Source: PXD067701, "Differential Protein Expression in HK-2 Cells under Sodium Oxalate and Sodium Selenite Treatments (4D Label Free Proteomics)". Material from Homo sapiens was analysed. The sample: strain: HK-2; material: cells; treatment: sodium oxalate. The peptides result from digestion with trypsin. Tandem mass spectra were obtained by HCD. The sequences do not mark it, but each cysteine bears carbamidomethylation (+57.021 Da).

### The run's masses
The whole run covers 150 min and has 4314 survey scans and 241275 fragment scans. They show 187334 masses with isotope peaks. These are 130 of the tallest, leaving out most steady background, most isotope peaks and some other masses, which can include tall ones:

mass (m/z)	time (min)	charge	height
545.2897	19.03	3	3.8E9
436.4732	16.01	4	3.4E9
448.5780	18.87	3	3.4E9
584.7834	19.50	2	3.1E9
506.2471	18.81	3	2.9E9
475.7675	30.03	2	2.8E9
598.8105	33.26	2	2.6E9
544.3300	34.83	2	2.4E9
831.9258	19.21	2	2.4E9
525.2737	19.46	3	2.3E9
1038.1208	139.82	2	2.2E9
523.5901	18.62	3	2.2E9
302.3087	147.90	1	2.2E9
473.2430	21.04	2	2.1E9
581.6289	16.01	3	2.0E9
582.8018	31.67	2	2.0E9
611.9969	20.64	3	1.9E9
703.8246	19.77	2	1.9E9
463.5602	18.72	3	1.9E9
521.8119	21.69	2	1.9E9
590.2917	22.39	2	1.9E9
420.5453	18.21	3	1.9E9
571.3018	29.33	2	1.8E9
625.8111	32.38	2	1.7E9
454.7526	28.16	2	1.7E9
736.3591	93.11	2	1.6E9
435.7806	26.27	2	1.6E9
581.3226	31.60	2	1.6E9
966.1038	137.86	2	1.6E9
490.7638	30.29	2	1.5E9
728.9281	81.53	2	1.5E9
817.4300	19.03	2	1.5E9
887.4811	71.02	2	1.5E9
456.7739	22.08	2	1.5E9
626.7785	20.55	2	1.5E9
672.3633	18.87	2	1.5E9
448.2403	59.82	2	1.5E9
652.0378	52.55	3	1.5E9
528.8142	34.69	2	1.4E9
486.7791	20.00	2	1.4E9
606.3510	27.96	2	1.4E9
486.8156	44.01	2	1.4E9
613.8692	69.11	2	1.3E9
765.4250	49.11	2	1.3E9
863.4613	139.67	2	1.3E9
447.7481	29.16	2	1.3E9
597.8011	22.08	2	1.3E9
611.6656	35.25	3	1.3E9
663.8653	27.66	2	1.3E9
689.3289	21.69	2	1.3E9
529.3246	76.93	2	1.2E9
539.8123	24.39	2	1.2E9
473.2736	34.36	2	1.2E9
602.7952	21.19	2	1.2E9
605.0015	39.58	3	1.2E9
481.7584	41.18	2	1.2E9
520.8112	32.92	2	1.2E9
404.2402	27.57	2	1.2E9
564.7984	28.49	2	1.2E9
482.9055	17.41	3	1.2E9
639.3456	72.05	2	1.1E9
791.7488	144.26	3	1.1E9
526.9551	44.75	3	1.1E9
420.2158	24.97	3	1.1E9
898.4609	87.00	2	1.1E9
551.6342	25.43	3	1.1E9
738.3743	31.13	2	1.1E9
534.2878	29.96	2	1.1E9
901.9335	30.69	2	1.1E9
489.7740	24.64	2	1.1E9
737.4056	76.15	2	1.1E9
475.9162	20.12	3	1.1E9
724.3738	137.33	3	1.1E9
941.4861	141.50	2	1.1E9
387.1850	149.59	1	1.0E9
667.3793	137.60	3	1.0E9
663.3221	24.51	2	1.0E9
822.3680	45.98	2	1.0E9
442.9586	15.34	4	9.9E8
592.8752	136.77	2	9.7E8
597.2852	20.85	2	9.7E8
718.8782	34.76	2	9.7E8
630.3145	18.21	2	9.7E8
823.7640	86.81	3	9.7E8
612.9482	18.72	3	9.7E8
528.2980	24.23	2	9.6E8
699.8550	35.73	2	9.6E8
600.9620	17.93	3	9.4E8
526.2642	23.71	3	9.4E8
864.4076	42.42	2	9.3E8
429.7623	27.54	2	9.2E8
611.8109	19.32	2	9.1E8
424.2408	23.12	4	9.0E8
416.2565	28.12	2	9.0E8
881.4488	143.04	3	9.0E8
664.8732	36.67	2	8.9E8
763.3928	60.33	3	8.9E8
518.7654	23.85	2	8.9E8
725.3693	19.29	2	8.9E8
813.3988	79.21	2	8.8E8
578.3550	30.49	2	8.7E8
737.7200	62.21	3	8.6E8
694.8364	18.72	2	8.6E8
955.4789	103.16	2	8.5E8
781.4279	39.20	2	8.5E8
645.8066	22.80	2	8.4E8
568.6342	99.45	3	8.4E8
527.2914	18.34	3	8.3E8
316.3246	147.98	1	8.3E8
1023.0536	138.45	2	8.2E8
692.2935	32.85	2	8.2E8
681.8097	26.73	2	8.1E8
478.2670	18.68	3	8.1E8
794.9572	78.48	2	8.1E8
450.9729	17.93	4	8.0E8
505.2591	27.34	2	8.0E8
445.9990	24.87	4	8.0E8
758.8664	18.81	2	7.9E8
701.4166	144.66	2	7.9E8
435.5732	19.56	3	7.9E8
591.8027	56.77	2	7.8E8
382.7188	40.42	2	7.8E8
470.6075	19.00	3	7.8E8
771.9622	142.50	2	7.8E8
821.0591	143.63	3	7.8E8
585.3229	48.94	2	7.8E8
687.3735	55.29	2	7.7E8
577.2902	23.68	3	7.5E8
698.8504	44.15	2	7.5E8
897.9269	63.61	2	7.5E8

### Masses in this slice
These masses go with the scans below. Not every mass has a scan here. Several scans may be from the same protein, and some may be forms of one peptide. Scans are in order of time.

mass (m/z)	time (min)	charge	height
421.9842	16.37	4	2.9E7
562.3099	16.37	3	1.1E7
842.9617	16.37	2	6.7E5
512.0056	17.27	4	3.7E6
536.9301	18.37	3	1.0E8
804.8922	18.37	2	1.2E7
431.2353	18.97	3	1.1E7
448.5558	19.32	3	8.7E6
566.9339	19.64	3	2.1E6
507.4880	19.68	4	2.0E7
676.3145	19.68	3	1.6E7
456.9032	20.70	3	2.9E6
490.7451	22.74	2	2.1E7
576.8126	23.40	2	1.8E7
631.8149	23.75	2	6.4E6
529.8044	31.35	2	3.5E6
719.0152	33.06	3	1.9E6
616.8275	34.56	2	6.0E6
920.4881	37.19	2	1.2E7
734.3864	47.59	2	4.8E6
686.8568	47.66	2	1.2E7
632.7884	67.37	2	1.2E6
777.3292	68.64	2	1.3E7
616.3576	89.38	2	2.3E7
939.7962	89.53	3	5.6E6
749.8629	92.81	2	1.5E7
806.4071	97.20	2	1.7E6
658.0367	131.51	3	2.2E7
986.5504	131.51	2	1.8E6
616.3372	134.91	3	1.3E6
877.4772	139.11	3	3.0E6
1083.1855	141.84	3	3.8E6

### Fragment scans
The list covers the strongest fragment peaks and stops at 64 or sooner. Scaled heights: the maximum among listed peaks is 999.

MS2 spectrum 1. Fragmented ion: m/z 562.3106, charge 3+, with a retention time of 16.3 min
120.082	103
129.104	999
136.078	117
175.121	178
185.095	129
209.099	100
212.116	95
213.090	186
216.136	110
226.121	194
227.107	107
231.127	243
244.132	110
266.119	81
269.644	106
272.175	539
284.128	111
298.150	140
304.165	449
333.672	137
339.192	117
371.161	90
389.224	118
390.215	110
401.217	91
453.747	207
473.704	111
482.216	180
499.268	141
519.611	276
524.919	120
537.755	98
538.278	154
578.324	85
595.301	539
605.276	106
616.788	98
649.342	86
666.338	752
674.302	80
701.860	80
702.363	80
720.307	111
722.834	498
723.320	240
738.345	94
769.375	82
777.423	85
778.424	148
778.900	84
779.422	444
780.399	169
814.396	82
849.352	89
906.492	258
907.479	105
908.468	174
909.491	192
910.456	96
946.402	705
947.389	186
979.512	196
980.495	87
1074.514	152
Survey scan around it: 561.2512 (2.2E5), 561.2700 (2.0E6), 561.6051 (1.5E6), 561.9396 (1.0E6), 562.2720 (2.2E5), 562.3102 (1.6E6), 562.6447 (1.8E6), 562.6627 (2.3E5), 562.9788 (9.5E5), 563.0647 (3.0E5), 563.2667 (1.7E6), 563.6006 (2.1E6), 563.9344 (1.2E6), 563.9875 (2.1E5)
Fragment annotation:
y(1) +R	175.121
y(2) +P	272.175
y(3) +E	401.217
y(4) +H	538.278
y(4)^2+	269.644
y(5) +G	595.301
y(5)^2+	298.150
y(6) +A	666.338
y(6)^2+	333.672
y(7) +I	779.422
y(7)^2+	390.215
y(8) +E	908.468
y(9) +A	979.512
y(14)^2+	778.900
y(14)^3+	519.611
b(7)^2+	389.224
b(8) +E	906.492
b(8)^2+	453.747
y(13)-17^2+	701.860
y(13)-17^2+ isotope	702.363
Interpretation: KHQALQAEIAGHEPR
Assignment confidence: almost certain
Close rivals: none found

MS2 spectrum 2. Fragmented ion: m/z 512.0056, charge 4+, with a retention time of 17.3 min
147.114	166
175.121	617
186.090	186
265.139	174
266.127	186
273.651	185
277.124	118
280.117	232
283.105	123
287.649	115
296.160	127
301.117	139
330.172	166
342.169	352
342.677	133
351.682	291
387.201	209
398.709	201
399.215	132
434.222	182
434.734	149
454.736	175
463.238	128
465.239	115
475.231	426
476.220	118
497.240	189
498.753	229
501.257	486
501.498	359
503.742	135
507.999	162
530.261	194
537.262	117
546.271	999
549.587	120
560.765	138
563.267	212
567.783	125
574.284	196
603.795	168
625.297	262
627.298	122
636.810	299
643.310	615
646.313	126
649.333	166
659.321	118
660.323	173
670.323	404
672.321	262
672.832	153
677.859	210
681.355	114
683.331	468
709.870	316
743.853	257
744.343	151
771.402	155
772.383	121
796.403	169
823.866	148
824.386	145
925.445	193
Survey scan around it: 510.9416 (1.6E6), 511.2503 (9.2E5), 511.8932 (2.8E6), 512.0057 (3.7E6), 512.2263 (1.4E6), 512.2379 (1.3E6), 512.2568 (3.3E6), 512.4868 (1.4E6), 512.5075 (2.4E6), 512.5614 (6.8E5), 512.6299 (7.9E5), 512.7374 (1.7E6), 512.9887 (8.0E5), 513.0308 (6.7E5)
Fragment annotation:
y(1) +R	175.121
y(4) +NAD	475.231
y(5) +A	546.271
y(6) +H	683.331
y(6)^2+	342.169
y(7) +L	796.403
y(7)^2+	398.709
y(8) +E	925.445
y(8)^2+	463.238
y(9)^2+ +A	498.753
y(10)^2+ +E	563.267
y(11)^2+ +F	636.810
y(12)^2+ +A	672.321
b(2) +HQ	266.127
b(4) +K(carb)H	574.284
b(4)^2+	287.649
b(5)^2+ +Q	351.682
b(6)^2+ +A	387.201
b(9)^2+ +FEA	560.765
b(10)^2+ +E	625.297
b(5)-18^2+	342.677
b(11)-18^2+	672.832
internal AN	186.090
internal NAD	301.117
internal QAFE	476.220
Interpretation: HQK(carb)HQAFEAELHANADR
Assignment confidence: highly likely
Close rivals: none found

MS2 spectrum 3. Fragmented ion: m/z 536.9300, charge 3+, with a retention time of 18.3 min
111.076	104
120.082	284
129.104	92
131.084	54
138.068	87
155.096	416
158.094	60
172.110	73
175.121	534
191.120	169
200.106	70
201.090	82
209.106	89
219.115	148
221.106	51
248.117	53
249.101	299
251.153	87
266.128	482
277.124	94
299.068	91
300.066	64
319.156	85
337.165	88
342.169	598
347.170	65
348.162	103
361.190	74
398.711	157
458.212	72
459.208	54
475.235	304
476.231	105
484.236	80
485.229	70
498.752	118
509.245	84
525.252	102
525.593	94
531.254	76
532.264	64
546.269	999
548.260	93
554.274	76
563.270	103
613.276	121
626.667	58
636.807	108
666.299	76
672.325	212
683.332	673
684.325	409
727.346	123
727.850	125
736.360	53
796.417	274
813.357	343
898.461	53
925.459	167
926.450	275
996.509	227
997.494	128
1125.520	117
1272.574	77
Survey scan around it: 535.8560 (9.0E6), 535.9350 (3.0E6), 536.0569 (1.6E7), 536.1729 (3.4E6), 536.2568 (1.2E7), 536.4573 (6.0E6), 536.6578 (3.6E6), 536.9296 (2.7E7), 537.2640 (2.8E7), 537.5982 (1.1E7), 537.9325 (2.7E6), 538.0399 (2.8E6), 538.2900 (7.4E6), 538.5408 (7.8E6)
Compared with scan 2, the neutral mass is about 436.23 Da lighter. Recurring here: scan 2's y(6)^2+, y(7), y(7)^2+, y(8), y(9)^2+, y(10)^2+, y(11)^2+ and y(12)^2+.
Fragment annotation:
y(1) +R	175.121
y(3) +AD	361.190
y(4) +N	475.235
y(5) +A	546.269
y(6) +H	683.332
y(6)^2+	342.169
y(7) +L	796.417
y(7)^2+	398.711
y(8) +E	925.459
y(9) +A	996.509
y(9)^2+	498.752
y(10) +E	1125.520
y(10)^2+	563.270
y(11)^2+ +F	636.807
y(12)^2+ +A	672.325
y(13)^2+ +Q	736.360
b(2) +HQ	266.128
b(3) +A	337.165
b(4) +F	484.236
b(5) +E	613.276
b(6) +A	684.325
b(7) +E	813.357
b(8) +L	926.450
b(9)^2+ +H	532.264
y(1)-17	158.094
y(4)-17	458.212
y(10)-18^2+	554.274
y(13)-18^2+	727.346
y(13)-17^2+	727.850
b(2)-18	248.117
b(2)-17	249.101
b(3)-18	319.156
b(6)-18	666.299
p-17^3+	531.254
internal QA-28	172.110
internal AF-28	191.120
internal QA	200.106
internal EA	201.090
internal HA	209.106
internal AF	219.115
internal LH	251.153
immonium F	120.082
Interpretation: HQAFEAELHANADR
Assignment confidence: almost certain
Close rivals: none found

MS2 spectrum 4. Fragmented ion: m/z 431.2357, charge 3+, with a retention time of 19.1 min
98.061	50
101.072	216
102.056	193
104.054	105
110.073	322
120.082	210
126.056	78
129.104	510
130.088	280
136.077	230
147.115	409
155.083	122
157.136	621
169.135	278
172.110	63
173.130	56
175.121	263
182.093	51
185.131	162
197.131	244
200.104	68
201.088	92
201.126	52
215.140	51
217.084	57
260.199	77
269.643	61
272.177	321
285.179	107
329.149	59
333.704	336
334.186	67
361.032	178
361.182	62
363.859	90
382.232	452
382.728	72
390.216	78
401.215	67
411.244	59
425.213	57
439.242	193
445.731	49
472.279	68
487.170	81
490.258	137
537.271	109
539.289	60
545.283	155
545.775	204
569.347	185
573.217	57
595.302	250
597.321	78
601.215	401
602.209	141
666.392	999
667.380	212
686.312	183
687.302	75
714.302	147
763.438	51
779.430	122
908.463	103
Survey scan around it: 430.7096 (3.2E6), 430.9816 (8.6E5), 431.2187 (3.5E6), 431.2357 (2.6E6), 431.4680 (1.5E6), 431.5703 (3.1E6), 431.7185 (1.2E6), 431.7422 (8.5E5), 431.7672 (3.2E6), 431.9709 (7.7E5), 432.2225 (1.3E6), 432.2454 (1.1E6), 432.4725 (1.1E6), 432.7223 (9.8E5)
Against scan 1, the neutral mass is about 393.22 Da lighter. The peaks in common include that scan's y(1), y(2), y(3), y(4)^2+, y(5), y(7), y(7)^2+ and y(8).
Fragment annotation:
y(1) +R	175.121
y(2) +P	272.177
y(3) +E	401.215
y(4)^2+ +H	269.643
y(5) +G	595.302
y(7) +IA	779.430
y(7)^2+	390.216
y(8) +E	908.463
y(9)^2+ +A	490.258
b(2) +AL	185.131
y(8)-18^2+	445.731
y(10)-18^2+	545.283
y(10)-17^2+	545.775
a(2)	157.136
internal QAE	329.149
immonium Q	101.072
immonium E	102.056
immonium H	110.073
Interpretation: ALQAEIAGHEPR
Assignment confidence: almost certain
Close rivals: none found

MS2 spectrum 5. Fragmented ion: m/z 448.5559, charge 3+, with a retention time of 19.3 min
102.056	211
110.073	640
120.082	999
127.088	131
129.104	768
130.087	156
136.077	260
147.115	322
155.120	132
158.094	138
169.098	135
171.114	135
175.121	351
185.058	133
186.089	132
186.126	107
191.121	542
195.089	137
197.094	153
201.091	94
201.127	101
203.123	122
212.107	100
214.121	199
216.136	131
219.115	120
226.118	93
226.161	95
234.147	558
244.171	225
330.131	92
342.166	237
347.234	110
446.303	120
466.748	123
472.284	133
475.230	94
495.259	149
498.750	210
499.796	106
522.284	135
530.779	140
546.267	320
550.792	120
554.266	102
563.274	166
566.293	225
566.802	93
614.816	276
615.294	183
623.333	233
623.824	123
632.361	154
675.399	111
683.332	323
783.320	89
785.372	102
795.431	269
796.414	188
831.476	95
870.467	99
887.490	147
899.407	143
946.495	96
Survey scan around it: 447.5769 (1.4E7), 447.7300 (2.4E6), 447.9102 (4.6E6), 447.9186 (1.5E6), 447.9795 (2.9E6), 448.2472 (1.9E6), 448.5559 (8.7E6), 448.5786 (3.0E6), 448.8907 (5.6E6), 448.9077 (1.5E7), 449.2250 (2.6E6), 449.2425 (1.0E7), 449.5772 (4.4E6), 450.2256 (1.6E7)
Against scan 3, this peptide measures about 265.12 Da lighter. Shared peaks include scan 3's y(1), y(4), y(5), y(6), y(6)^2+, y(7), y(9)^2+ and y(10)^2+. Moved by the same mass: scan 3's b(4) to 219.115 (b(2) here).
Fragment annotation:
y(1) +R	175.121
y(4) +NAD	475.230
y(5) +A	546.267
y(6) +H	683.332
y(6)^2+	342.166
y(7) +L	796.414
y(9)^2+ +AE	498.750
y(10)^2+ +E	563.274
b(2) +AF	219.115
y(1)-17	158.094
y(10)-18^2+	554.266
a(2)	191.121
internal EAE	330.131
immonium E	102.056
immonium H	110.073
immonium F	120.082
Interpretation: AFEAELHANADR
Assignment confidence: almost certain
Close rivals: none found

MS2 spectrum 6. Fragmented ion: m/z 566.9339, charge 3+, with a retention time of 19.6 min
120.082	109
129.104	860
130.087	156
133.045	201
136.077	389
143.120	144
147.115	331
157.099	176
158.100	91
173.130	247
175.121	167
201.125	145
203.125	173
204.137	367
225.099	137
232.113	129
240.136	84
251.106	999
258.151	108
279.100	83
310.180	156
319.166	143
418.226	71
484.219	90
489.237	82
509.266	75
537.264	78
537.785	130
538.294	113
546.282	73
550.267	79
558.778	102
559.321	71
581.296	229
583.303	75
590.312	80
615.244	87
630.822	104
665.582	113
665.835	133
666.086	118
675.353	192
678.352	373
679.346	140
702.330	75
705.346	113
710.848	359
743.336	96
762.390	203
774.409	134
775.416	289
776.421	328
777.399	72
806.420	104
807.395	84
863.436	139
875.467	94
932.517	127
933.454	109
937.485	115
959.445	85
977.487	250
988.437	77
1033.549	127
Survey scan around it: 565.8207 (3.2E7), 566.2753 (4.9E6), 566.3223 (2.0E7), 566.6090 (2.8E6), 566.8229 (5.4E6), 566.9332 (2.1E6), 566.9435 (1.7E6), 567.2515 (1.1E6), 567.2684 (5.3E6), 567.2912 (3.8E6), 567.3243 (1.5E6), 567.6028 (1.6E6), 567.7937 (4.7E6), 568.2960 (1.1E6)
Fragment annotation:
y(1) +K	147.115
y(2) +G	204.137
y(3) +D	319.166
y(4) +V	418.226
y(5) +Y	581.296
y(6) +P	678.352
y(8) +MK	937.485
y(9)^2+ +H	537.785
y(11)^2+ +VS	630.822
y(12)^2+ +C	710.848
b(2) +DY	279.100
y(1)-18	129.104
y(1)-17	130.087
y(12)-17^2+	702.330
a(2)	251.106
immonium C(cam)	133.045
immonium Y	136.077
Interpretation: DYCVSHMKPYVDGK
Assignment confidence: almost certain
Close rivals: none found

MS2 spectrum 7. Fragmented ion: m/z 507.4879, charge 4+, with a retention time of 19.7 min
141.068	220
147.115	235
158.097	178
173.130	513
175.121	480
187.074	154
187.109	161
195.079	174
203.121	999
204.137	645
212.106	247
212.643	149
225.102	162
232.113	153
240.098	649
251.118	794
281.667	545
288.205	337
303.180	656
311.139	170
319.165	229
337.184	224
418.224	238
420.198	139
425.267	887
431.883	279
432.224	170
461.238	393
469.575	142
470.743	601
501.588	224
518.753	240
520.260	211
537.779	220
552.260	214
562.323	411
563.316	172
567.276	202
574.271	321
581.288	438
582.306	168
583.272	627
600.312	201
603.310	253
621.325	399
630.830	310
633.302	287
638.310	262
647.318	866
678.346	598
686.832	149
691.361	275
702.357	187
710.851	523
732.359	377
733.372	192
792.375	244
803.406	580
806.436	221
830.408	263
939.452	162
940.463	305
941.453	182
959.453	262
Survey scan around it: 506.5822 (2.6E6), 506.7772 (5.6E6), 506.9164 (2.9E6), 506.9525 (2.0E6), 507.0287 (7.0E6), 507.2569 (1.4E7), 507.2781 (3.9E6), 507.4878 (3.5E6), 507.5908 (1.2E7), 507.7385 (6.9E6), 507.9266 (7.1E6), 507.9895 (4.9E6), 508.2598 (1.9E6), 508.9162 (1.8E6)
Relative to scan 6, the neutral mass is about 328.14 Da heavier. Recurring here: that scan's y(2), y(3), y(4), y(5), y(6), y(9)^2+, y(11)^2+ and y(12)^2+.
Fragment annotation:
y(1) +K	147.115
y(2) +G	204.137
y(3) +D	319.165
y(4) +V	418.224
y(5) +Y	581.288
y(6) +P	678.346
y(7) +K	806.436
y(9)^2+ +HM	537.779
y(11)^2+ +VS	630.830
y(12)^2+ +C	710.851
y(13)^2+ +Y	792.375
y(16)^3+ +QAD	633.302
y(2)-17	187.109
b(2)-18	240.098
b(3)-18	311.139
Interpretation: EQADYCVSHMKPYVDGK
Assignment confidence: almost certain
Close rivals: none found

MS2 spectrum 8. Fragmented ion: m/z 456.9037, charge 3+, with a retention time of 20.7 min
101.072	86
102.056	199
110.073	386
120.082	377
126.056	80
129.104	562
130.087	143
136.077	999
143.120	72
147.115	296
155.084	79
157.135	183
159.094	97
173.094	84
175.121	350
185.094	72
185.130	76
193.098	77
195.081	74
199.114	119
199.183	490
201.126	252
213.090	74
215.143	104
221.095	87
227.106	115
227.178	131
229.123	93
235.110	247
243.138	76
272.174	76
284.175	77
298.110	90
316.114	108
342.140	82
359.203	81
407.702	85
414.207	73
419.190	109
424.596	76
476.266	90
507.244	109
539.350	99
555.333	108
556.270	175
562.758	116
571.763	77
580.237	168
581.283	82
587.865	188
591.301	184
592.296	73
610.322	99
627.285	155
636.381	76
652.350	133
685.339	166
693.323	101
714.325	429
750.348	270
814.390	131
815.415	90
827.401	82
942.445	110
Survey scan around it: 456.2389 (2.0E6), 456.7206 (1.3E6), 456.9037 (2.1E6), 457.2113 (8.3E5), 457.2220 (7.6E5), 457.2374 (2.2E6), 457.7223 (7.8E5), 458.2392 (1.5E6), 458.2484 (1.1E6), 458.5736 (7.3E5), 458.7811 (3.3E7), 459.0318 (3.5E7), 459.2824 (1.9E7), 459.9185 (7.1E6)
Fragment annotation:
y(1) +R	175.121
y(3) +ED	419.190
y(5) +AH	627.285
y(6) +S	714.325
y(7) +I	827.401
y(7)^2+	414.207
y(8) +D	942.445
y(9)^2+ +A	507.244
y(10)^2+ +E	571.763
b(2) +LL	227.178
y(10)-18^2+	562.758
a(2)	199.183
immonium E	102.056
immonium H	110.073
Interpretation: LLEADISAHEDR
Assignment confidence: almost certain
Close rivals: none found

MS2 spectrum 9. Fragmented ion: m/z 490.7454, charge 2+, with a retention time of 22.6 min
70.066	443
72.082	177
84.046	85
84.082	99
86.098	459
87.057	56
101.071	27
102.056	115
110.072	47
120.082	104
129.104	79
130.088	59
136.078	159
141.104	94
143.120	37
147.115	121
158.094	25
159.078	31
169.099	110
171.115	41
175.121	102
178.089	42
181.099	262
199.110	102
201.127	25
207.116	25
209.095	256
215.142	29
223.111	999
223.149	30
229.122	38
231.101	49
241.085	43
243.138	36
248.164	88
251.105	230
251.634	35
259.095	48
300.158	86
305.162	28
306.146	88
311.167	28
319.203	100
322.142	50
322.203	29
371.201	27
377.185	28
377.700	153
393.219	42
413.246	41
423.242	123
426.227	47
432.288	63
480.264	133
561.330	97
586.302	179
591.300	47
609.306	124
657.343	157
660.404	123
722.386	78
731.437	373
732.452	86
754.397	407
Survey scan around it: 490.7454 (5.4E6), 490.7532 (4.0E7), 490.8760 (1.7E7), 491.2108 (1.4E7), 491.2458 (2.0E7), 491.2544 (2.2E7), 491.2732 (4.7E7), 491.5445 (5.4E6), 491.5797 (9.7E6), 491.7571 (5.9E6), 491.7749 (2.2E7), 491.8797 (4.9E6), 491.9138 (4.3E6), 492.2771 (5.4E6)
Fragment annotation:
y(1) +R	175.121
y(4) +SAF	480.264
y(5) +E	609.306
y(6) +I	722.386
y(7)^2+ +E	426.227
b(2) +EE	259.095
y(1)-17	158.094
y(2)-17	305.162
y(5)-18	591.300
b(2)-18	241.085
a(1)	102.056
a(2)	231.101
immonium E-18	84.046
immonium L/I	86.098
immonium F	120.082
Interpretation: EEIESAFR
Assignment confidence: highly likely
Close rivals: none found

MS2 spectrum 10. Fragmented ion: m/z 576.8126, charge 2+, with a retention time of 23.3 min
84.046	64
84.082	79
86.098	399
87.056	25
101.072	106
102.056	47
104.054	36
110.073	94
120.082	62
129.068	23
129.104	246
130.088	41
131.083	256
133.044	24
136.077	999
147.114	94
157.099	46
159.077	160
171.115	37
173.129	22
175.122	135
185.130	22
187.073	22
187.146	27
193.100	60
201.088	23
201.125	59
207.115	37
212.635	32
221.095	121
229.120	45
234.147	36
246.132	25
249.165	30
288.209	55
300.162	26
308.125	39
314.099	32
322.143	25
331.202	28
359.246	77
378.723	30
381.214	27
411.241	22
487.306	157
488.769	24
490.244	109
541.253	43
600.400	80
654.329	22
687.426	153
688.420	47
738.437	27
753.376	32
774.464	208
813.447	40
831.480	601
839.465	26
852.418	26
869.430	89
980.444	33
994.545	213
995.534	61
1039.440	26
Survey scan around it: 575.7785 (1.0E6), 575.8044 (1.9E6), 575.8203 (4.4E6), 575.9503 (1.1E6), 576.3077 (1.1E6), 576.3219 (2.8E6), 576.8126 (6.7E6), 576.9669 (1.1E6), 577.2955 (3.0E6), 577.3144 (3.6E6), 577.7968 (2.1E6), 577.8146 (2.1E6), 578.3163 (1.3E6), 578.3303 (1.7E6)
Fragment annotation:
y(1) +R	175.122
y(2) +L	288.209
y(3) +A	359.246
y(4) +Q	487.306
y(6) +SI	687.426
y(7) +S	774.464
y(8) +G	831.480
y(9) +Y	994.545
b(2) +SA	159.077
b(3) +Y	322.143
y(7)-18^2+	378.723
y(9)-18^2+	488.769
a(2)	131.083
internal AL	185.130
internal YG-28	193.100
internal SI	201.125
internal YG	221.095
immonium Q-17	84.046
immonium L/I	86.098
immonium Q	101.072
immonium Y	136.077
Interpretation: SAYGSSIQALR
Assignment confidence: almost certain
Close rivals: none found

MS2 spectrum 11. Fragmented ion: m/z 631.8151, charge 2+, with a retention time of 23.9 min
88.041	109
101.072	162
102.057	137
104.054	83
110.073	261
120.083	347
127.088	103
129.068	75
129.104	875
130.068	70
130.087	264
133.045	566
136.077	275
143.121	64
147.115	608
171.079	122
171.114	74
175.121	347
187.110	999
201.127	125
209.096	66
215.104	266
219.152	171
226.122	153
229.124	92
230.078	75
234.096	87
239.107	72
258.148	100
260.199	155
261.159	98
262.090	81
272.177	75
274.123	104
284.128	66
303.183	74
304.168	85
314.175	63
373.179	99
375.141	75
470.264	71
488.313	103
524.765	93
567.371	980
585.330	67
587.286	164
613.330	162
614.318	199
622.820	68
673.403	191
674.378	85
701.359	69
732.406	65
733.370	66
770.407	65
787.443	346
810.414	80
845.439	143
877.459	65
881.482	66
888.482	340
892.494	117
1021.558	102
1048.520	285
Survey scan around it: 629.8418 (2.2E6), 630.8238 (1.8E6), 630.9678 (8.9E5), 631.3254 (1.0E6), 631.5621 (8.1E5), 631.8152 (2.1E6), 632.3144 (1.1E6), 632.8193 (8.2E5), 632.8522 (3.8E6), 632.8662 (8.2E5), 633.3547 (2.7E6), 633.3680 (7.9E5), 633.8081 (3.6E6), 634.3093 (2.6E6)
Fragment annotation:
y(1) +K	147.115
y(2) +I	260.199
y(4) +DL	488.313
y(6) +GQ	673.403
y(7) +N	787.443
y(8) +T	888.482
y(9) +C	1048.520
y(9)^2+	524.765
b(2) +DV	215.104
b(3) +C	375.141
y(1)-18	129.104
y(1)-17	130.087
y(7)-17	770.407
a(1)	88.041
a(2)	187.110
internal QDLI	470.264
immonium Q	101.072
immonium C(cam)	133.045
Interpretation: DVCTNGQDLIK
Assignment confidence: almost certain
Close rivals: none found

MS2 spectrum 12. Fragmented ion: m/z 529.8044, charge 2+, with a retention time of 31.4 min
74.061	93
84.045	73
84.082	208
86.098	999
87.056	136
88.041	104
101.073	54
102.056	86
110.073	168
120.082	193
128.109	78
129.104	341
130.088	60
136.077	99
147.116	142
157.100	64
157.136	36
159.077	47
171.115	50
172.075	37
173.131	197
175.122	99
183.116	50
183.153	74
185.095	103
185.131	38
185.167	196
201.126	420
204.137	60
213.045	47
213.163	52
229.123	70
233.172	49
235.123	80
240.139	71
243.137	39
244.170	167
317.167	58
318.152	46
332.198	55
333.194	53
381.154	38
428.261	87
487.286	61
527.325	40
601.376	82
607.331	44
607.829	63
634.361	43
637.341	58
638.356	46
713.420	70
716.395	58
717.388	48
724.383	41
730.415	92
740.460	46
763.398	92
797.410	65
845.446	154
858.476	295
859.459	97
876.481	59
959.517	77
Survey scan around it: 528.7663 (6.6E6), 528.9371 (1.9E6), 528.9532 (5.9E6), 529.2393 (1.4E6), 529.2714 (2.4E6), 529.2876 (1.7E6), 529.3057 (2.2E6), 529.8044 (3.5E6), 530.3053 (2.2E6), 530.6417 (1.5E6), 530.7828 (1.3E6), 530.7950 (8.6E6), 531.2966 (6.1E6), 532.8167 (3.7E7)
Fragment annotation:
y(1) +R	175.122
y(5)	601.376
y(6) +E	730.415
y(8) +GA	858.476
y(9) +T	959.517
b(2) +VT	201.126
b(2)-18	183.116
b(3)-18	240.139
a(2)	173.131
immonium T	74.061
immonium E-18	84.045
immonium L/I	86.098
immonium E	102.056
Interpretation: VTGAEALLER
Assignment confidence: almost certain
Close rivals: none found

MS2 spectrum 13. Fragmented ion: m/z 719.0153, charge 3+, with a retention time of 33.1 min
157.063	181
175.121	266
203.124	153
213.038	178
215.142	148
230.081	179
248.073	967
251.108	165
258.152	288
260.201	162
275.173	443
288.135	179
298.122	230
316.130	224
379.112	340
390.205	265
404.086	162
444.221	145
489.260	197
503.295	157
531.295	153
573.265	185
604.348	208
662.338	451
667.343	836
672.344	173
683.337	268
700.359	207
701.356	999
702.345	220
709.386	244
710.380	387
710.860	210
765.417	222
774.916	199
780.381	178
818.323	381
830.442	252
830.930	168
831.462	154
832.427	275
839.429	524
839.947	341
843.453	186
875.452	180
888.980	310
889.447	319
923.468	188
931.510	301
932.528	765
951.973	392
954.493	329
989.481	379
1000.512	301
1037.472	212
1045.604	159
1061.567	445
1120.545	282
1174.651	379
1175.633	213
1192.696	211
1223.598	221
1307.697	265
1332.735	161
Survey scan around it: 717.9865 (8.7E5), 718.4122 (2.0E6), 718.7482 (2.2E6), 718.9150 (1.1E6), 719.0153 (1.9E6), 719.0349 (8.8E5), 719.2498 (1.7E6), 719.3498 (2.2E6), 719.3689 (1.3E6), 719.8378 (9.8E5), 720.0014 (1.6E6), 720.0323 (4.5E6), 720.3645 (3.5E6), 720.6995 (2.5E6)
Fragment annotation:
y(1) +R	175.121
y(5)	604.348
y(8) +SQL	932.528
y(9) +E	1061.567
y(9)^2+	531.295
y(10) +L	1174.651
y(12) +GT	1332.735
y(13)^2+ +S	710.380
y(14)^2+ +E	774.916
y(15)^2+ +E	839.429
y(17)^2+ +MV	954.493
b(2) +SC	248.073
b(3) +M	379.112
Interpretation: SCMVEESGTLESQLEATKR
Assignment confidence: almost certain
Close rivals: none found

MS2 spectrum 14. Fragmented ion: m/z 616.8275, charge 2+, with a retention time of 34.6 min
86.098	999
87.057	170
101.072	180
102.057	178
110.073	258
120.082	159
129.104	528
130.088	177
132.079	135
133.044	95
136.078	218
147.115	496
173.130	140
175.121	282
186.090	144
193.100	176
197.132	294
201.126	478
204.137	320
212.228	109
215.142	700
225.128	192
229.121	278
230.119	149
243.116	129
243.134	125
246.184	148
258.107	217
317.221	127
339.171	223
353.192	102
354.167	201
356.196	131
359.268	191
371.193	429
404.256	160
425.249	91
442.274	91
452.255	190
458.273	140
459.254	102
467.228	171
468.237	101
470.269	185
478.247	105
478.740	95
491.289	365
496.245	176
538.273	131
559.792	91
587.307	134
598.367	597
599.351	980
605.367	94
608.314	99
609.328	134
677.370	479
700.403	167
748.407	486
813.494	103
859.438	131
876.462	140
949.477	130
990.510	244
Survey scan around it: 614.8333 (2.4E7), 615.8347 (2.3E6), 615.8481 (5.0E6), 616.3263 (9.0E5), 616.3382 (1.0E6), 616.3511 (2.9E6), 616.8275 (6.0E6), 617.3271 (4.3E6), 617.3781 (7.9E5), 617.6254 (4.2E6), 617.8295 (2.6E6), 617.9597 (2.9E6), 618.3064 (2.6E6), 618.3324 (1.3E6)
Fragment annotation:
y(1) +K	147.115
y(2) +G	204.137
y(3) +L	317.221
y(4) +S	404.256
y(5) +S	491.289
y(6) +W	677.370
y(7) +A	748.407
y(8) +Q	876.462
y(9) +N	990.510
b(2) +EL	243.134
y(1)-18	129.104
y(1)-17	130.088
y(8)-17	859.438
b(2)-18	225.128
b(3)-18	339.171
b(4)-18	467.228
b(5)-18	538.273
a(1)	102.057
a(2)	215.142
p-17^2+	608.314
internal LNQ	356.196
immonium L/I	86.098
immonium N	87.057
immonium Q	101.072
Interpretation: ELNQAWSSLGK
Assignment confidence: almost certain
Close rivals: none found

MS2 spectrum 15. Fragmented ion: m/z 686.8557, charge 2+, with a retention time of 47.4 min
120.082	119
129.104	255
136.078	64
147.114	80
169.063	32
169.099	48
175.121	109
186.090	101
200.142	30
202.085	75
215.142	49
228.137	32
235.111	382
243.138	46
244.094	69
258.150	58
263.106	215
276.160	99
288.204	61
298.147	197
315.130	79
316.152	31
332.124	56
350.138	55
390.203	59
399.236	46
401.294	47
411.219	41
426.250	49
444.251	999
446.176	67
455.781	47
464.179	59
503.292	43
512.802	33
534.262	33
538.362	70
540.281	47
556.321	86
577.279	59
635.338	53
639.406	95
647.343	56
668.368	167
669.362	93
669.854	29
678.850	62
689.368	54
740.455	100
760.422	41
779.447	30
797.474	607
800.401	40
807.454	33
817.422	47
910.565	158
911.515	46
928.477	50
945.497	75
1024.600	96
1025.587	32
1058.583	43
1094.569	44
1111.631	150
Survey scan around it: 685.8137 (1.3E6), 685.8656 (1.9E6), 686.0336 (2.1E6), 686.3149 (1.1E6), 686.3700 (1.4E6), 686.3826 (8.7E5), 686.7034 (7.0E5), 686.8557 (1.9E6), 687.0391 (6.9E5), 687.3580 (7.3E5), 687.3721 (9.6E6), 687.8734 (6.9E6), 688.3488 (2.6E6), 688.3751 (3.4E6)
Fragment annotation:
y(1) +K	147.114
y(2) +E	276.160
y(3) +N	390.203
y(4) +I	503.292
y(5) +W	689.368
y(6) +Q	817.422
y(7) +Q	945.497
y(8) +L	1058.583
b(2) +AN	186.090
b(3) +E	315.130
y(1)-18	129.104
y(2)-18	258.150
y(6)-17	800.401
y(7)-17	928.477
b(2)-17	169.063
Interpretation: ANELQQWINEK
Assignment confidence: highly likely
Close rivals: none found

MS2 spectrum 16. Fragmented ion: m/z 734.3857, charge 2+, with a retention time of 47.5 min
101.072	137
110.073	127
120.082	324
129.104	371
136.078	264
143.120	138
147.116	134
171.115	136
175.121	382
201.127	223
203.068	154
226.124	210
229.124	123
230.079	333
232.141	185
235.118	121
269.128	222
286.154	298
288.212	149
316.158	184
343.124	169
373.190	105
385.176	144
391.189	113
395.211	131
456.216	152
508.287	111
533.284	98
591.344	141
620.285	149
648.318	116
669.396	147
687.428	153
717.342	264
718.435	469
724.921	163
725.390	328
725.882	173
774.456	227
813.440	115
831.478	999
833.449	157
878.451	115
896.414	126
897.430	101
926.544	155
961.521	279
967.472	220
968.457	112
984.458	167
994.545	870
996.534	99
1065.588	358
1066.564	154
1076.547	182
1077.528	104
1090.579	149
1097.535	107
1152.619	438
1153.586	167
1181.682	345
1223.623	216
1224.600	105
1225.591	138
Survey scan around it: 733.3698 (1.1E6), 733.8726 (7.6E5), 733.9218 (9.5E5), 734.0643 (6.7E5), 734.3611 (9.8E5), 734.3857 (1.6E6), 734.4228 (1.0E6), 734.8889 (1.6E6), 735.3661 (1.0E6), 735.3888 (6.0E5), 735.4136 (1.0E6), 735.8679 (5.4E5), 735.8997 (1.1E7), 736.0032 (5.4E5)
Compared with scan 10, the neutral mass is about 315.15 Da heavier. Recurring here: scan 10's y(1), y(2), y(6), y(7), y(8) and y(9).
Fragment annotation:
y(1) +R	175.121
y(2) +L	288.212
y(6)	687.428
y(7) +S	774.456
y(8) +G	831.478
y(9) +Y	994.545
y(10) +A	1065.588
y(10)^2+	533.284
y(11) +S	1152.619
b(2) +SD	203.068
b(3) +L	316.158
b(4)-18	385.176
b(5)-18	456.216
p-18^2+	725.390
p-17^2+	725.882
immonium Q	101.072
immonium Y	136.078
Interpretation: SDLSAYGSSIQALR
Assignment confidence: almost certain
Close rivals: none found

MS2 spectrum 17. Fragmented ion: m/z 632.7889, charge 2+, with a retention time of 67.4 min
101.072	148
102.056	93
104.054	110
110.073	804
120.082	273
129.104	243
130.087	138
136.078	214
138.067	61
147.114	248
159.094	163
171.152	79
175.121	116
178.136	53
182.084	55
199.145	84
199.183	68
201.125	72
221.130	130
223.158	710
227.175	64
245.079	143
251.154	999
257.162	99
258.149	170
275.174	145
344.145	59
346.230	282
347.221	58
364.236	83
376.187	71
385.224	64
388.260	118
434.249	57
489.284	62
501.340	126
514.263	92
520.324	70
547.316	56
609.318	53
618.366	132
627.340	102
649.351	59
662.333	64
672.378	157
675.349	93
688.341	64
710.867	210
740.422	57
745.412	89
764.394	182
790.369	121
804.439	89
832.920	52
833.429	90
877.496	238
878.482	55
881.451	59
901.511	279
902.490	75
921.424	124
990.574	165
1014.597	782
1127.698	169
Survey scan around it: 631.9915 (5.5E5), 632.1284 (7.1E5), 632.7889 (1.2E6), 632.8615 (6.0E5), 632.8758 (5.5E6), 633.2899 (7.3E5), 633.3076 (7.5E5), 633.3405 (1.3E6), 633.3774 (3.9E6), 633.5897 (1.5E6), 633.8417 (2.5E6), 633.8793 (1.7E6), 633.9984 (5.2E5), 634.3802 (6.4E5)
Fragment annotation:
y(1) +K	147.114
y(3) +ND	376.187
y(5) +WI	675.349
y(6) +D	790.369
y(7) +M	921.424
b(2) +ED	245.079
b(3) +V	344.145
y(1)-18	129.104
y(1)-17	130.087
a(1)	102.056
immonium M	104.054
immonium W	159.094
Interpretation: EDVMDWINDK
Assignment confidence: highly likely
Close rivals: none found

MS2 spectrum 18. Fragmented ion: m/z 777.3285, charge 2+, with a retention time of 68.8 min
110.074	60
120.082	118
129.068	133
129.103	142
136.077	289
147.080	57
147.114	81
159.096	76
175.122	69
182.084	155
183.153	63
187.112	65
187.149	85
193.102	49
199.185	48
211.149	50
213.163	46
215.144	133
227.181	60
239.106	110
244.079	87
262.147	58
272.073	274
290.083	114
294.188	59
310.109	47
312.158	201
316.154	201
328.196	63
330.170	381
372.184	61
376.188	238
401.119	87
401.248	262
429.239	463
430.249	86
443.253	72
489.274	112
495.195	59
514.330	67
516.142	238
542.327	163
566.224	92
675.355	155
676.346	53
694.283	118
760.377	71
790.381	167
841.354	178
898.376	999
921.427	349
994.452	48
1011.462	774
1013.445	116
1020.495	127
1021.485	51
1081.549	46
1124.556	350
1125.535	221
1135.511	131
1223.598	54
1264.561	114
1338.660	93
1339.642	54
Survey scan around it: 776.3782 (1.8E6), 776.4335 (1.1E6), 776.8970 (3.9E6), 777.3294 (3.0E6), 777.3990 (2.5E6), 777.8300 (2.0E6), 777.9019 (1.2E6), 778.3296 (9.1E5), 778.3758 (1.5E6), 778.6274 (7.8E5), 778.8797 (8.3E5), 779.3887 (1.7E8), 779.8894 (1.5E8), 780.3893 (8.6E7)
Compared with scan 17, this peptide measures about 289.08 Da heavier. Recurring here: that scan's y(1), y(3), y(5), y(6) and y(7).
Fragment annotation:
y(1) +K	147.114
y(2) +D	262.147
y(3) +N	376.188
y(4) +I	489.274
y(5) +W	675.355
y(6) +D	790.381
y(7) +M	921.427
y(8) +V	1020.495
y(9) +D	1135.511
y(10) +E	1264.561
b(2) +EC	290.083
y(1)-18	129.103
b(2)-18	272.073
b(3)-18	401.119
b(4)-18	516.142
immonium W	159.096
Interpretation: ECEDVMDWINDK
Assignment confidence: almost certain
Close rivals: none found
Another precursor seems to contribute: ITDVIIGFQACCR/2 at m/z 776.90, with y(1) 175.122, b(3) 330.170, b(4) 429.239, b(5) 542.327, y(4) 566.224, y(5) 694.283, y(6) 841.354, y(7) 898.376, y(8) 1011.462

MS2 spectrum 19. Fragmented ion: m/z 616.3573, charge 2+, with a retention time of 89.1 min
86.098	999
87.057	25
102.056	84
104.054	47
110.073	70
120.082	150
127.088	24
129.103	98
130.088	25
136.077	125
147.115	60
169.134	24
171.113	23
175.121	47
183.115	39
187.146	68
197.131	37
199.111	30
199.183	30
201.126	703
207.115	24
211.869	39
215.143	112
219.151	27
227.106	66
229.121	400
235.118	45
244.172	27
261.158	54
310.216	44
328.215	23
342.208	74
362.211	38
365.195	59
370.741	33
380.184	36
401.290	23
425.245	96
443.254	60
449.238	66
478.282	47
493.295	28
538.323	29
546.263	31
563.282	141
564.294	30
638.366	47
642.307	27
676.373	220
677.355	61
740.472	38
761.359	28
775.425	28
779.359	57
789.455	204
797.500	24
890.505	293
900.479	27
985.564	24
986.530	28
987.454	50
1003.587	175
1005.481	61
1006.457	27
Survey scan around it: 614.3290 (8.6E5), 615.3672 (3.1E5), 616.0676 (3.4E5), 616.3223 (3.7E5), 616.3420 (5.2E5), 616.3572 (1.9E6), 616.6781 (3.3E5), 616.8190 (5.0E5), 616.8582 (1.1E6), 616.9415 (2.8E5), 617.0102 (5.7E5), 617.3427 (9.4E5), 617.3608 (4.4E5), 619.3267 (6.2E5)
Fragment annotation:
y(1) +K	147.115
y(2) +N	261.158
y(3) +T	362.211
y(4) +S	449.238
y(5) +N	563.282
y(6) +L	676.373
y(7) +L	789.455
y(8) +T	890.505
y(9) +L	1003.587
b(2) +DI	229.121
b(3) +L	342.208
b(4) +T	443.254
y(1)-18	129.103
y(1)-17	130.088
y(5)-17	546.263
y(9)-18	985.564
y(9)-18^2+	493.295
b(4)-18	425.245
b(5)-18	538.323
a(2)	201.126
internal LT-28	187.146
internal LT-18	197.131
internal LT	215.143
immonium L/I	86.098
immonium N	87.057
Interpretation: DILTLLNSTNK
Assignment confidence: almost certain
Close rivals: none found

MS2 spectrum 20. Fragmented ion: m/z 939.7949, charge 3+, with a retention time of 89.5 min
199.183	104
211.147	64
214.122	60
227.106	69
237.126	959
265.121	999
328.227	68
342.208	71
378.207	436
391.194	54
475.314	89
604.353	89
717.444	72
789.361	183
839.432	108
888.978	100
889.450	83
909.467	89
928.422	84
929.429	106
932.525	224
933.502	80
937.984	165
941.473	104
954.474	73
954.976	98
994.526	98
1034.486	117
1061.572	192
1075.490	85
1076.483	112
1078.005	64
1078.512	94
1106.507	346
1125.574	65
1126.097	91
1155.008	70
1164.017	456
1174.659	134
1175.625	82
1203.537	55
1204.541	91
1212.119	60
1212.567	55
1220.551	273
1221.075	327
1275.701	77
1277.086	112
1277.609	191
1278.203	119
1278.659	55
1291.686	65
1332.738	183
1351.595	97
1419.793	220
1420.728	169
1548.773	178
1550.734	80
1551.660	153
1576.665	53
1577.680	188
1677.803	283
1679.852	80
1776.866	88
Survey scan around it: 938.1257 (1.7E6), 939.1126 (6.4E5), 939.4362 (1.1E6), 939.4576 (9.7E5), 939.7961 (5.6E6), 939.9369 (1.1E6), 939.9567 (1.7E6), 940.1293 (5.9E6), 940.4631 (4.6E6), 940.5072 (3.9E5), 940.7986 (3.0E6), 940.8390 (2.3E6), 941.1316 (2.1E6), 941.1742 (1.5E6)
Relative to scan 13, this peptide measures about 662.34 Da heavier. Recurring here: that scan's y(5), y(8), y(9), y(10), y(12), y(15)^2+ and y(17)^2+.
Fragment annotation:
y(5)	604.353
y(8) +SQL	932.525
y(9) +E	1061.572
y(10) +L	1174.659
y(11) +T	1275.701
y(12) +G	1332.738
y(14) +ES	1548.773
y(15) +E	1677.803
y(15)^2+	839.432
y(16) +V	1776.866
y(17)^2+ +M	954.474
y(18)^2+ +C	1034.486
y(19)^2+ +S	1078.005
y(20)^2+ +G	1106.507
y(21)^2+ +D	1164.017
y(22)^2+ +L	1220.551
b(2) +TY	265.121
b(3) +L	378.207
y(21)-18^2+	1155.008
a(2)	237.126
y(17)^2+ isotope	954.976
y(19)^2+ isotope	1078.512
Interpretation: TYLLDGSCMVEESGTLESQLEATKR
Assignment confidence: almost certain
Close rivals: none found

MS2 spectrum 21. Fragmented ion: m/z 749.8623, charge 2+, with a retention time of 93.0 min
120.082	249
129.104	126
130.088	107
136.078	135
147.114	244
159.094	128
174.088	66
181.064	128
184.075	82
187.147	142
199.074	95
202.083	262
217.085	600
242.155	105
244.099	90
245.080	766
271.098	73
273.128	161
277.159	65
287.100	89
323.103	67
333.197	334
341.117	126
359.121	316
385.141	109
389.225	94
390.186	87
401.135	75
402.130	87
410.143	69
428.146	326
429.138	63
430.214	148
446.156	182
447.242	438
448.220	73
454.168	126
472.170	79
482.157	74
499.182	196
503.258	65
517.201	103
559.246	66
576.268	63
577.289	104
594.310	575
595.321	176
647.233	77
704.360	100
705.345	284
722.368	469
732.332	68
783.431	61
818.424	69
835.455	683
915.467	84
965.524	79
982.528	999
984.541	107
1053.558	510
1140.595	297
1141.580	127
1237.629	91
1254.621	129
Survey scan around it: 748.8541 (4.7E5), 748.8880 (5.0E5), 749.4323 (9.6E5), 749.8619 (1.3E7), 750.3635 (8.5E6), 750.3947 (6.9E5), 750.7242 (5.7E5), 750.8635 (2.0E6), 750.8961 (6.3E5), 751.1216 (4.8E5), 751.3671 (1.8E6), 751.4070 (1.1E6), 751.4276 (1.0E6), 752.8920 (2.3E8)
Fragment annotation:
y(1) +K	147.114
y(2) +W	333.197
y(3) +N	447.242
y(4) +F	594.310
y(5) +Q	722.368
y(6) +L	835.455
y(7) +F	982.528
y(8) +A	1053.558
y(9) +S	1140.595
b(2) +DE	245.080
b(3) +N	359.121
b(4) +S	446.156
b(5) +A	517.201
y(1)-18	129.104
y(1)-17	130.088
y(3)-17	430.214
y(4)-17	577.289
y(5)-17	705.345
y(6)-17	818.424
y(10)-17	1237.629
b(3)-18	341.117
b(4)-18	428.146
b(5)-18	499.182
b(6)-17	647.233
a(2)	217.085
internal NS-28	174.088
internal NS-18	184.075
internal NS	202.083
internal LQ	242.155
internal FLQ	389.225
immonium F	120.082
immonium W	159.094
Interpretation: DENSAFLQFNWK
Assignment confidence: almost certain
Close rivals: none found

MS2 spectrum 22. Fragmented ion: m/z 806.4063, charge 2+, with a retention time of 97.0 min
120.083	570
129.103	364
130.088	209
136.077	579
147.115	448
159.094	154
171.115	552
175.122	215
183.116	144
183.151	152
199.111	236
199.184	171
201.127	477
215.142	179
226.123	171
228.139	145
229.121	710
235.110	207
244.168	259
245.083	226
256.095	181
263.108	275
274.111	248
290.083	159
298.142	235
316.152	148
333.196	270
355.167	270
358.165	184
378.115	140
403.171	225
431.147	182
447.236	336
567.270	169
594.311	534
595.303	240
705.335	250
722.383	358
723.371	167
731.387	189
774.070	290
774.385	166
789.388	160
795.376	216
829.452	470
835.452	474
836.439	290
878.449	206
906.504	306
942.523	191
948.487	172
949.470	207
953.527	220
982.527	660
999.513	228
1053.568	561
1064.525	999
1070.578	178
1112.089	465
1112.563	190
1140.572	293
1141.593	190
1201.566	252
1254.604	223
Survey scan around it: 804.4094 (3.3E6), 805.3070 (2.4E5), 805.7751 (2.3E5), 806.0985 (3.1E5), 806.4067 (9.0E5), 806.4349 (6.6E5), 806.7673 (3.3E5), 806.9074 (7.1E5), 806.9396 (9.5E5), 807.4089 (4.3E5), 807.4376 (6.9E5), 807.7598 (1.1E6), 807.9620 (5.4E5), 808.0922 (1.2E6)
Against scan 21, the neutral mass is about 113.09 Da heavier. Recurring here: scan 21's y(2), y(3), y(4), y(5), y(6), y(7), y(8) and y(9). Moved by the same mass: that scan's b(2) to 358.165 (b(3) here).
Fragment annotation:
y(1) +K	147.115
y(2) +W	333.196
y(3) +N	447.236
y(4) +F	594.311
y(5) +Q	722.383
y(6) +L	835.452
y(7) +F	982.527
y(8) +A	1053.568
y(9) +S	1140.572
b(2) +LD	229.121
b(3) +E	358.165
y(1)-18	129.103
y(1)-17	130.088
y(5)-17	705.335
a(2)	201.127
immonium F	120.083
immonium W	159.094
Interpretation: LDENSAFLQFNWK
Assignment confidence: almost certain
Close rivals: none found

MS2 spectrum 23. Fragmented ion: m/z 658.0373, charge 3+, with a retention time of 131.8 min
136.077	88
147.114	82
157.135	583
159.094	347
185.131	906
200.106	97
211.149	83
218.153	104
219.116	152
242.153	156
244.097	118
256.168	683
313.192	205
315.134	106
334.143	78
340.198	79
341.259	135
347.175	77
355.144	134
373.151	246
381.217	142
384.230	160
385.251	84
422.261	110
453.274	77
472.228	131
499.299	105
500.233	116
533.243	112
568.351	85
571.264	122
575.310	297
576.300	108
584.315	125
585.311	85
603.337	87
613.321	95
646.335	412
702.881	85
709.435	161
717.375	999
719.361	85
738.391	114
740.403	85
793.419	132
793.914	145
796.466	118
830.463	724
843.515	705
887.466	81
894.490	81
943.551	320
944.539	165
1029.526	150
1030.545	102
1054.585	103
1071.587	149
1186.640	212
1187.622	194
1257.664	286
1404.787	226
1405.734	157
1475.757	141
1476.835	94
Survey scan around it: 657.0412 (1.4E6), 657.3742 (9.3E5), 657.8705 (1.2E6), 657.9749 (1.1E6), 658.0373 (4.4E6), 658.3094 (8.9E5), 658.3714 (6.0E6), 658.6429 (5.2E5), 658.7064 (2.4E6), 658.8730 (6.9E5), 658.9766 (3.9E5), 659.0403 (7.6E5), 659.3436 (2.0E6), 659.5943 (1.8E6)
Fragment annotation:
y(1) +K	147.114
y(2) +A	218.153
y(3) +Y	381.217
y(5) +GH	575.310
y(6) +A	646.335
y(7) +A	717.375
y(8) +I	830.463
y(9) +L	943.551
y(10) +Q	1071.587
y(11) +D	1186.640
y(12) +A	1257.664
y(13)^2+ +F	702.881
y(14) +A	1475.757
y(14)^2+	738.391
y(17)^2+ +ALQ	894.490
b(2) +IA	185.131
b(3) +A	256.168
b(6) +LQA	568.351
b(10)	1029.526
y(10)-17	1054.585
y(11)-17^2+	585.311
y(15)-18^2+	793.419
y(15)-17^2+	793.914
a(2)	157.135
internal QA	200.106
internal AF	219.116
internal LQ	242.153
internal DQ	244.097
internal ALQ	313.192
internal ADQ	315.134
internal FAD	334.143
internal QAF	347.175
internal AALQ	384.230
immonium Y	136.077
Interpretation: IAALQAFADQLIAAGHYAK
Assignment confidence: almost certain
Close rivals: none found

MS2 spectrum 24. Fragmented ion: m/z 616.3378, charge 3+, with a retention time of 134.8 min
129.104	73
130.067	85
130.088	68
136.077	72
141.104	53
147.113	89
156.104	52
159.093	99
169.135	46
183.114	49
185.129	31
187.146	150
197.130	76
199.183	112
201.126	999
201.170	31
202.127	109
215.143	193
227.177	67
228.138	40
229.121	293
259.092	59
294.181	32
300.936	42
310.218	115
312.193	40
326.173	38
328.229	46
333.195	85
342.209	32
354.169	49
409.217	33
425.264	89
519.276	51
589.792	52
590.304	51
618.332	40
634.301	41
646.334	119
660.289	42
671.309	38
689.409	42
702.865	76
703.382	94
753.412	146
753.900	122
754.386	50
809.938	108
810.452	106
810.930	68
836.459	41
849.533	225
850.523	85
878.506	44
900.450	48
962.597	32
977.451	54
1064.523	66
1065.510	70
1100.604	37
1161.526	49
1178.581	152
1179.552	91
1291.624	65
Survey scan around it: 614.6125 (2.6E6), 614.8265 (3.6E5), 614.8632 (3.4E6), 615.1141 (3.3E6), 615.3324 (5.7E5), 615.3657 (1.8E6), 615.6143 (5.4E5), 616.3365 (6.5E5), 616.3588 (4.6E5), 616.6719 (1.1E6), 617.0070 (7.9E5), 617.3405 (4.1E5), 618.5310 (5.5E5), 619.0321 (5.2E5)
Relative to scan 19, the neutral mass is about 615.29 Da heavier. Recurring here: scan 19's b(2), b(3) and y(1). Moved by the same mass: that scan's y(4) to 1064.523 (y(8) here), y(5) to 1178.581 (y(9) here).
Fragment annotation:
y(1) +K	147.113
y(2) +W	333.195
y(3) +W	519.276
y(4) +D	634.301
y(8)	1064.523
y(9) +N	1178.581
y(9)^2+	589.792
y(10) +L	1291.624
y(10)^2+	646.334
y(11)^2+ +L	702.865
y(12)^2+ +T	753.412
y(13)^2+ +L	809.938
b(2) +DI	229.121
b(3) +L	342.209
y(1)-18	129.104
y(1)-17	130.088
y(9)-17	1161.526
a(2)	201.126
internal LT-28	187.146
internal LT-18	197.130
internal IL-28	199.183
internal LT	215.143
internal IL	227.177
internal LN	228.138
immonium W	159.093
a(2) isotope	202.127
Interpretation: DILTLLNSTNKDWWK
Assignment confidence: almost certain
Close rivals: none found

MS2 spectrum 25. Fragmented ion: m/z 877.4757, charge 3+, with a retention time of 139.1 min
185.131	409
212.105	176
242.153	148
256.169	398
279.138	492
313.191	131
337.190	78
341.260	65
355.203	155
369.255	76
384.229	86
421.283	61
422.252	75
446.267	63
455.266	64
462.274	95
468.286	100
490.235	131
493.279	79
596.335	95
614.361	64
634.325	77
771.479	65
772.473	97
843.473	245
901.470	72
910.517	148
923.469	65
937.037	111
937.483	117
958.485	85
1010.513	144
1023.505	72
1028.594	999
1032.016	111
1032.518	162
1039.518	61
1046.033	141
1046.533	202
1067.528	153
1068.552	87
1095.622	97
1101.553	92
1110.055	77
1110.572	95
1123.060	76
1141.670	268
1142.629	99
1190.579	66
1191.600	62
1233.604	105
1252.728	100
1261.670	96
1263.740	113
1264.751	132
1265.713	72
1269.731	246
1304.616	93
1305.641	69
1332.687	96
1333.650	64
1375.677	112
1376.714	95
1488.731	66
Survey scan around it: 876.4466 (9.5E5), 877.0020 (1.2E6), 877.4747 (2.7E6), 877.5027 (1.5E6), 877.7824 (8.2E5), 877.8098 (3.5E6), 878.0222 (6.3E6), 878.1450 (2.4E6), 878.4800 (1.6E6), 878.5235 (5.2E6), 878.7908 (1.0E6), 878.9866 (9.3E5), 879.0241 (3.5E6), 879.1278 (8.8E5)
Relative to scan 23, the neutral mass is about 658.32 Da heavier. The peaks in common include scan 23's b(2) and b(3). Shifted by that mass, divided by the ion's charge: that scan's y(3) to 1039.518 (y(9) here), y(5) to 1233.604 (y(11) here), y(7) to 1375.677 (y(13) here), y(13)^2+ to 1032.016 (y(19)^2+ here), y(14)^2+ to 1067.528 (y(20)^2+ here).
Fragment annotation:
y(4)	462.274
y(6) +GD	634.325
y(9) +YAK(carb)	1039.518
y(11) +GH	1233.604
y(12) +A	1304.616
y(13) +A	1375.677
y(14) +I	1488.731
y(18)^2+	958.485
y(19)^2+ +F	1032.016
y(20)^2+ +A	1067.528
b(2) +IA	185.131
b(3) +A	256.169
b(4) +L	369.255
b(9)	901.470
b(11) +QL	1142.629
y(19)-17^2+	1023.505
y(21)-17^2+	1123.060
internal AALQ	384.229
y(19)^2+ isotope	1032.518
Interpretation: IAALQAFADQLIAAGHYAK(carb)GDISSR
Assignment confidence: more likely than not
Close rivals: none found

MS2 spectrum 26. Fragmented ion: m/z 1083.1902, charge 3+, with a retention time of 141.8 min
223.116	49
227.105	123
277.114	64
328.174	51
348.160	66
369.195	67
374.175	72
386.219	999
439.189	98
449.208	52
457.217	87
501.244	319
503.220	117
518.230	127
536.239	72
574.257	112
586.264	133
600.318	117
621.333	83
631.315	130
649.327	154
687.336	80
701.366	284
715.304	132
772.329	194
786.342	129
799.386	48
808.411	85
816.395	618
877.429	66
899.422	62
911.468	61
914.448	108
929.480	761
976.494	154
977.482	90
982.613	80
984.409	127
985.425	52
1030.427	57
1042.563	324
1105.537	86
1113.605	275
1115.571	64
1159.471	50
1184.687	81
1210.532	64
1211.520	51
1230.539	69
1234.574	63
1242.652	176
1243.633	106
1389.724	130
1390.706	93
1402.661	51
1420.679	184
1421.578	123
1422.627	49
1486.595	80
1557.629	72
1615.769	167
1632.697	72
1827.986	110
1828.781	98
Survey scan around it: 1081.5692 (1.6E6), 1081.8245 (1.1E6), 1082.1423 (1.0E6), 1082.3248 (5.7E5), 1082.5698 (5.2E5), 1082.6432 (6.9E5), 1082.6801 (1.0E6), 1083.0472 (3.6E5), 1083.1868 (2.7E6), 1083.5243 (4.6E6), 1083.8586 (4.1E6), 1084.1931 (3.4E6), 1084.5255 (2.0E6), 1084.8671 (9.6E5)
Fragment annotation:
y(3) +PNR	386.219
y(4) +D	501.244
y(5) +V	600.318
y(6) +T	701.366
y(7) +D	816.395
y(8) +L	929.480
y(9) +I	1042.563
y(10) +A	1113.605
y(11) +E	1242.652
y(12) +F	1389.724
y(14)^2+ +PE	808.411
y(16)^2+ +PD	914.448
b(5)	536.239
b(6) +L	649.327
b(8) +PM	877.429
b(9) +V	976.494
b(10) +E	1105.537
b(11) +E	1234.574
y(3)-17	369.195
y(8)-18	911.468
b(5)-18	518.230
b(6)-18	631.315
a(6)	621.333
internal EP	227.105
internal PMV	328.174
internal FEA	348.160
internal PEF	374.175
internal EPDP	439.189
internal LGYD	449.208
internal DLPM	457.217
internal PEFE	503.220
internal PEFEA	574.257
internal PMVEE	586.264
internal PDPEFE	715.304
Interpretation: SLGYDLPMVEEGEPDPEFEAILDTVDPNR
Assignment confidence: almost certain
Close rivals: none found

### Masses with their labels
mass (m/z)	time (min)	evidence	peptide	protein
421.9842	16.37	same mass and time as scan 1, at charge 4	KHQALQAEIAGHEPR	SPTAN1
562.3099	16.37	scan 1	KHQALQAEIAGHEPR	SPTAN1
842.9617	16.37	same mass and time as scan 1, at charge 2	KHQALQAEIAGHEPR	SPTAN1
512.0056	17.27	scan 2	HQK(carb)HQAFEAELHANADR	SPTAN1
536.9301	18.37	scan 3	HQAFEAELHANADR	SPTAN1
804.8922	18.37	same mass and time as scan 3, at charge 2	HQAFEAELHANADR	SPTAN1
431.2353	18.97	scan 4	ALQAEIAGHEPR	SPTAN1
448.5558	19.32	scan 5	AFEAELHANADR	SPTAN1
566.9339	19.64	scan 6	DYCVSHMKPYVDGK	SPTAN1
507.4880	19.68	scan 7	EQADYCVSHMKPYVDGK	SPTAN1
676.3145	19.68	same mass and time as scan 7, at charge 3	EQADYCVSHMKPYVDGK	SPTAN1
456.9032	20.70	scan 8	LLEADISAHEDR	SPTAN1
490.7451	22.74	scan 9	EEIESAFR	SPTAN1
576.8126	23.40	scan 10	SAYGSSIQALR	SPTAN1
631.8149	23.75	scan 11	DVCTNGQDLIK	SPTAN1
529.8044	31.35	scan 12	VTGAEALLER	SPTAN1
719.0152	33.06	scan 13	SCMVEESGTLESQLEATKR	SPTAN1
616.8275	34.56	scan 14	ELNQAWSSLGK	SPTAN1
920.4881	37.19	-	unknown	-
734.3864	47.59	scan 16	SDLSAYGSSIQALR	SPTAN1
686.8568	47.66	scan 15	ANELQQWINEK	SPTAN1
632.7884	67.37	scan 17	EDVMDWINDK	SPTAN1
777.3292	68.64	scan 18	ECEDVMDWINDK	SPTAN1
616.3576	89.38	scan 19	DILTLLNSTNK	SPTAN1
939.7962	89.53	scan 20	TYLLDGSCMVEESGTLESQLEATKR	SPTAN1
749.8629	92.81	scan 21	DENSAFLQFNWK	SPTAN1
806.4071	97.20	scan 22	LDENSAFLQFNWK	SPTAN1
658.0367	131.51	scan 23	IAALQAFADQLIAAGHYAK	SPTAN1
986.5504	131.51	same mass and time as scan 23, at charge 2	IAALQAFADQLIAAGHYAK	SPTAN1
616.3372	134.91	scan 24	DILTLLNSTNKDWWK	SPTAN1
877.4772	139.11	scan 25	IAALQAFADQLIAAGHYAK(carb)GDISSR (uncertain)	SPTAN1, if the peptide is right
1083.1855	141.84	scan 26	SLGYDLPMVEEGEPDPEFEAILDTVDPNR	SPTAN1

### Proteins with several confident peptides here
- Scans 1, 2, 3, 4, 5, 6, 7, 8, 9, 10, 11, 12, 13, 14, 15, 16, 17, 18, 19, 20, 21, 22, 23, 24 and 26: 25 peptides of Spectrin alpha chain, non-erythrocytic 1 (SPTAN1, Q13813). These scans cover residues 157-168, 825-839, 937-950, 992-1006, 1100-1110, 1316-1326, 1371-1380, 1501-1519, 1589-1605, 1702-1713, 1928-1938, 1972-1984, 2226-2250, 2354-2382, 2407-2414 and 2436-2452 of its 2472 residues. Scan 25 may belong here too.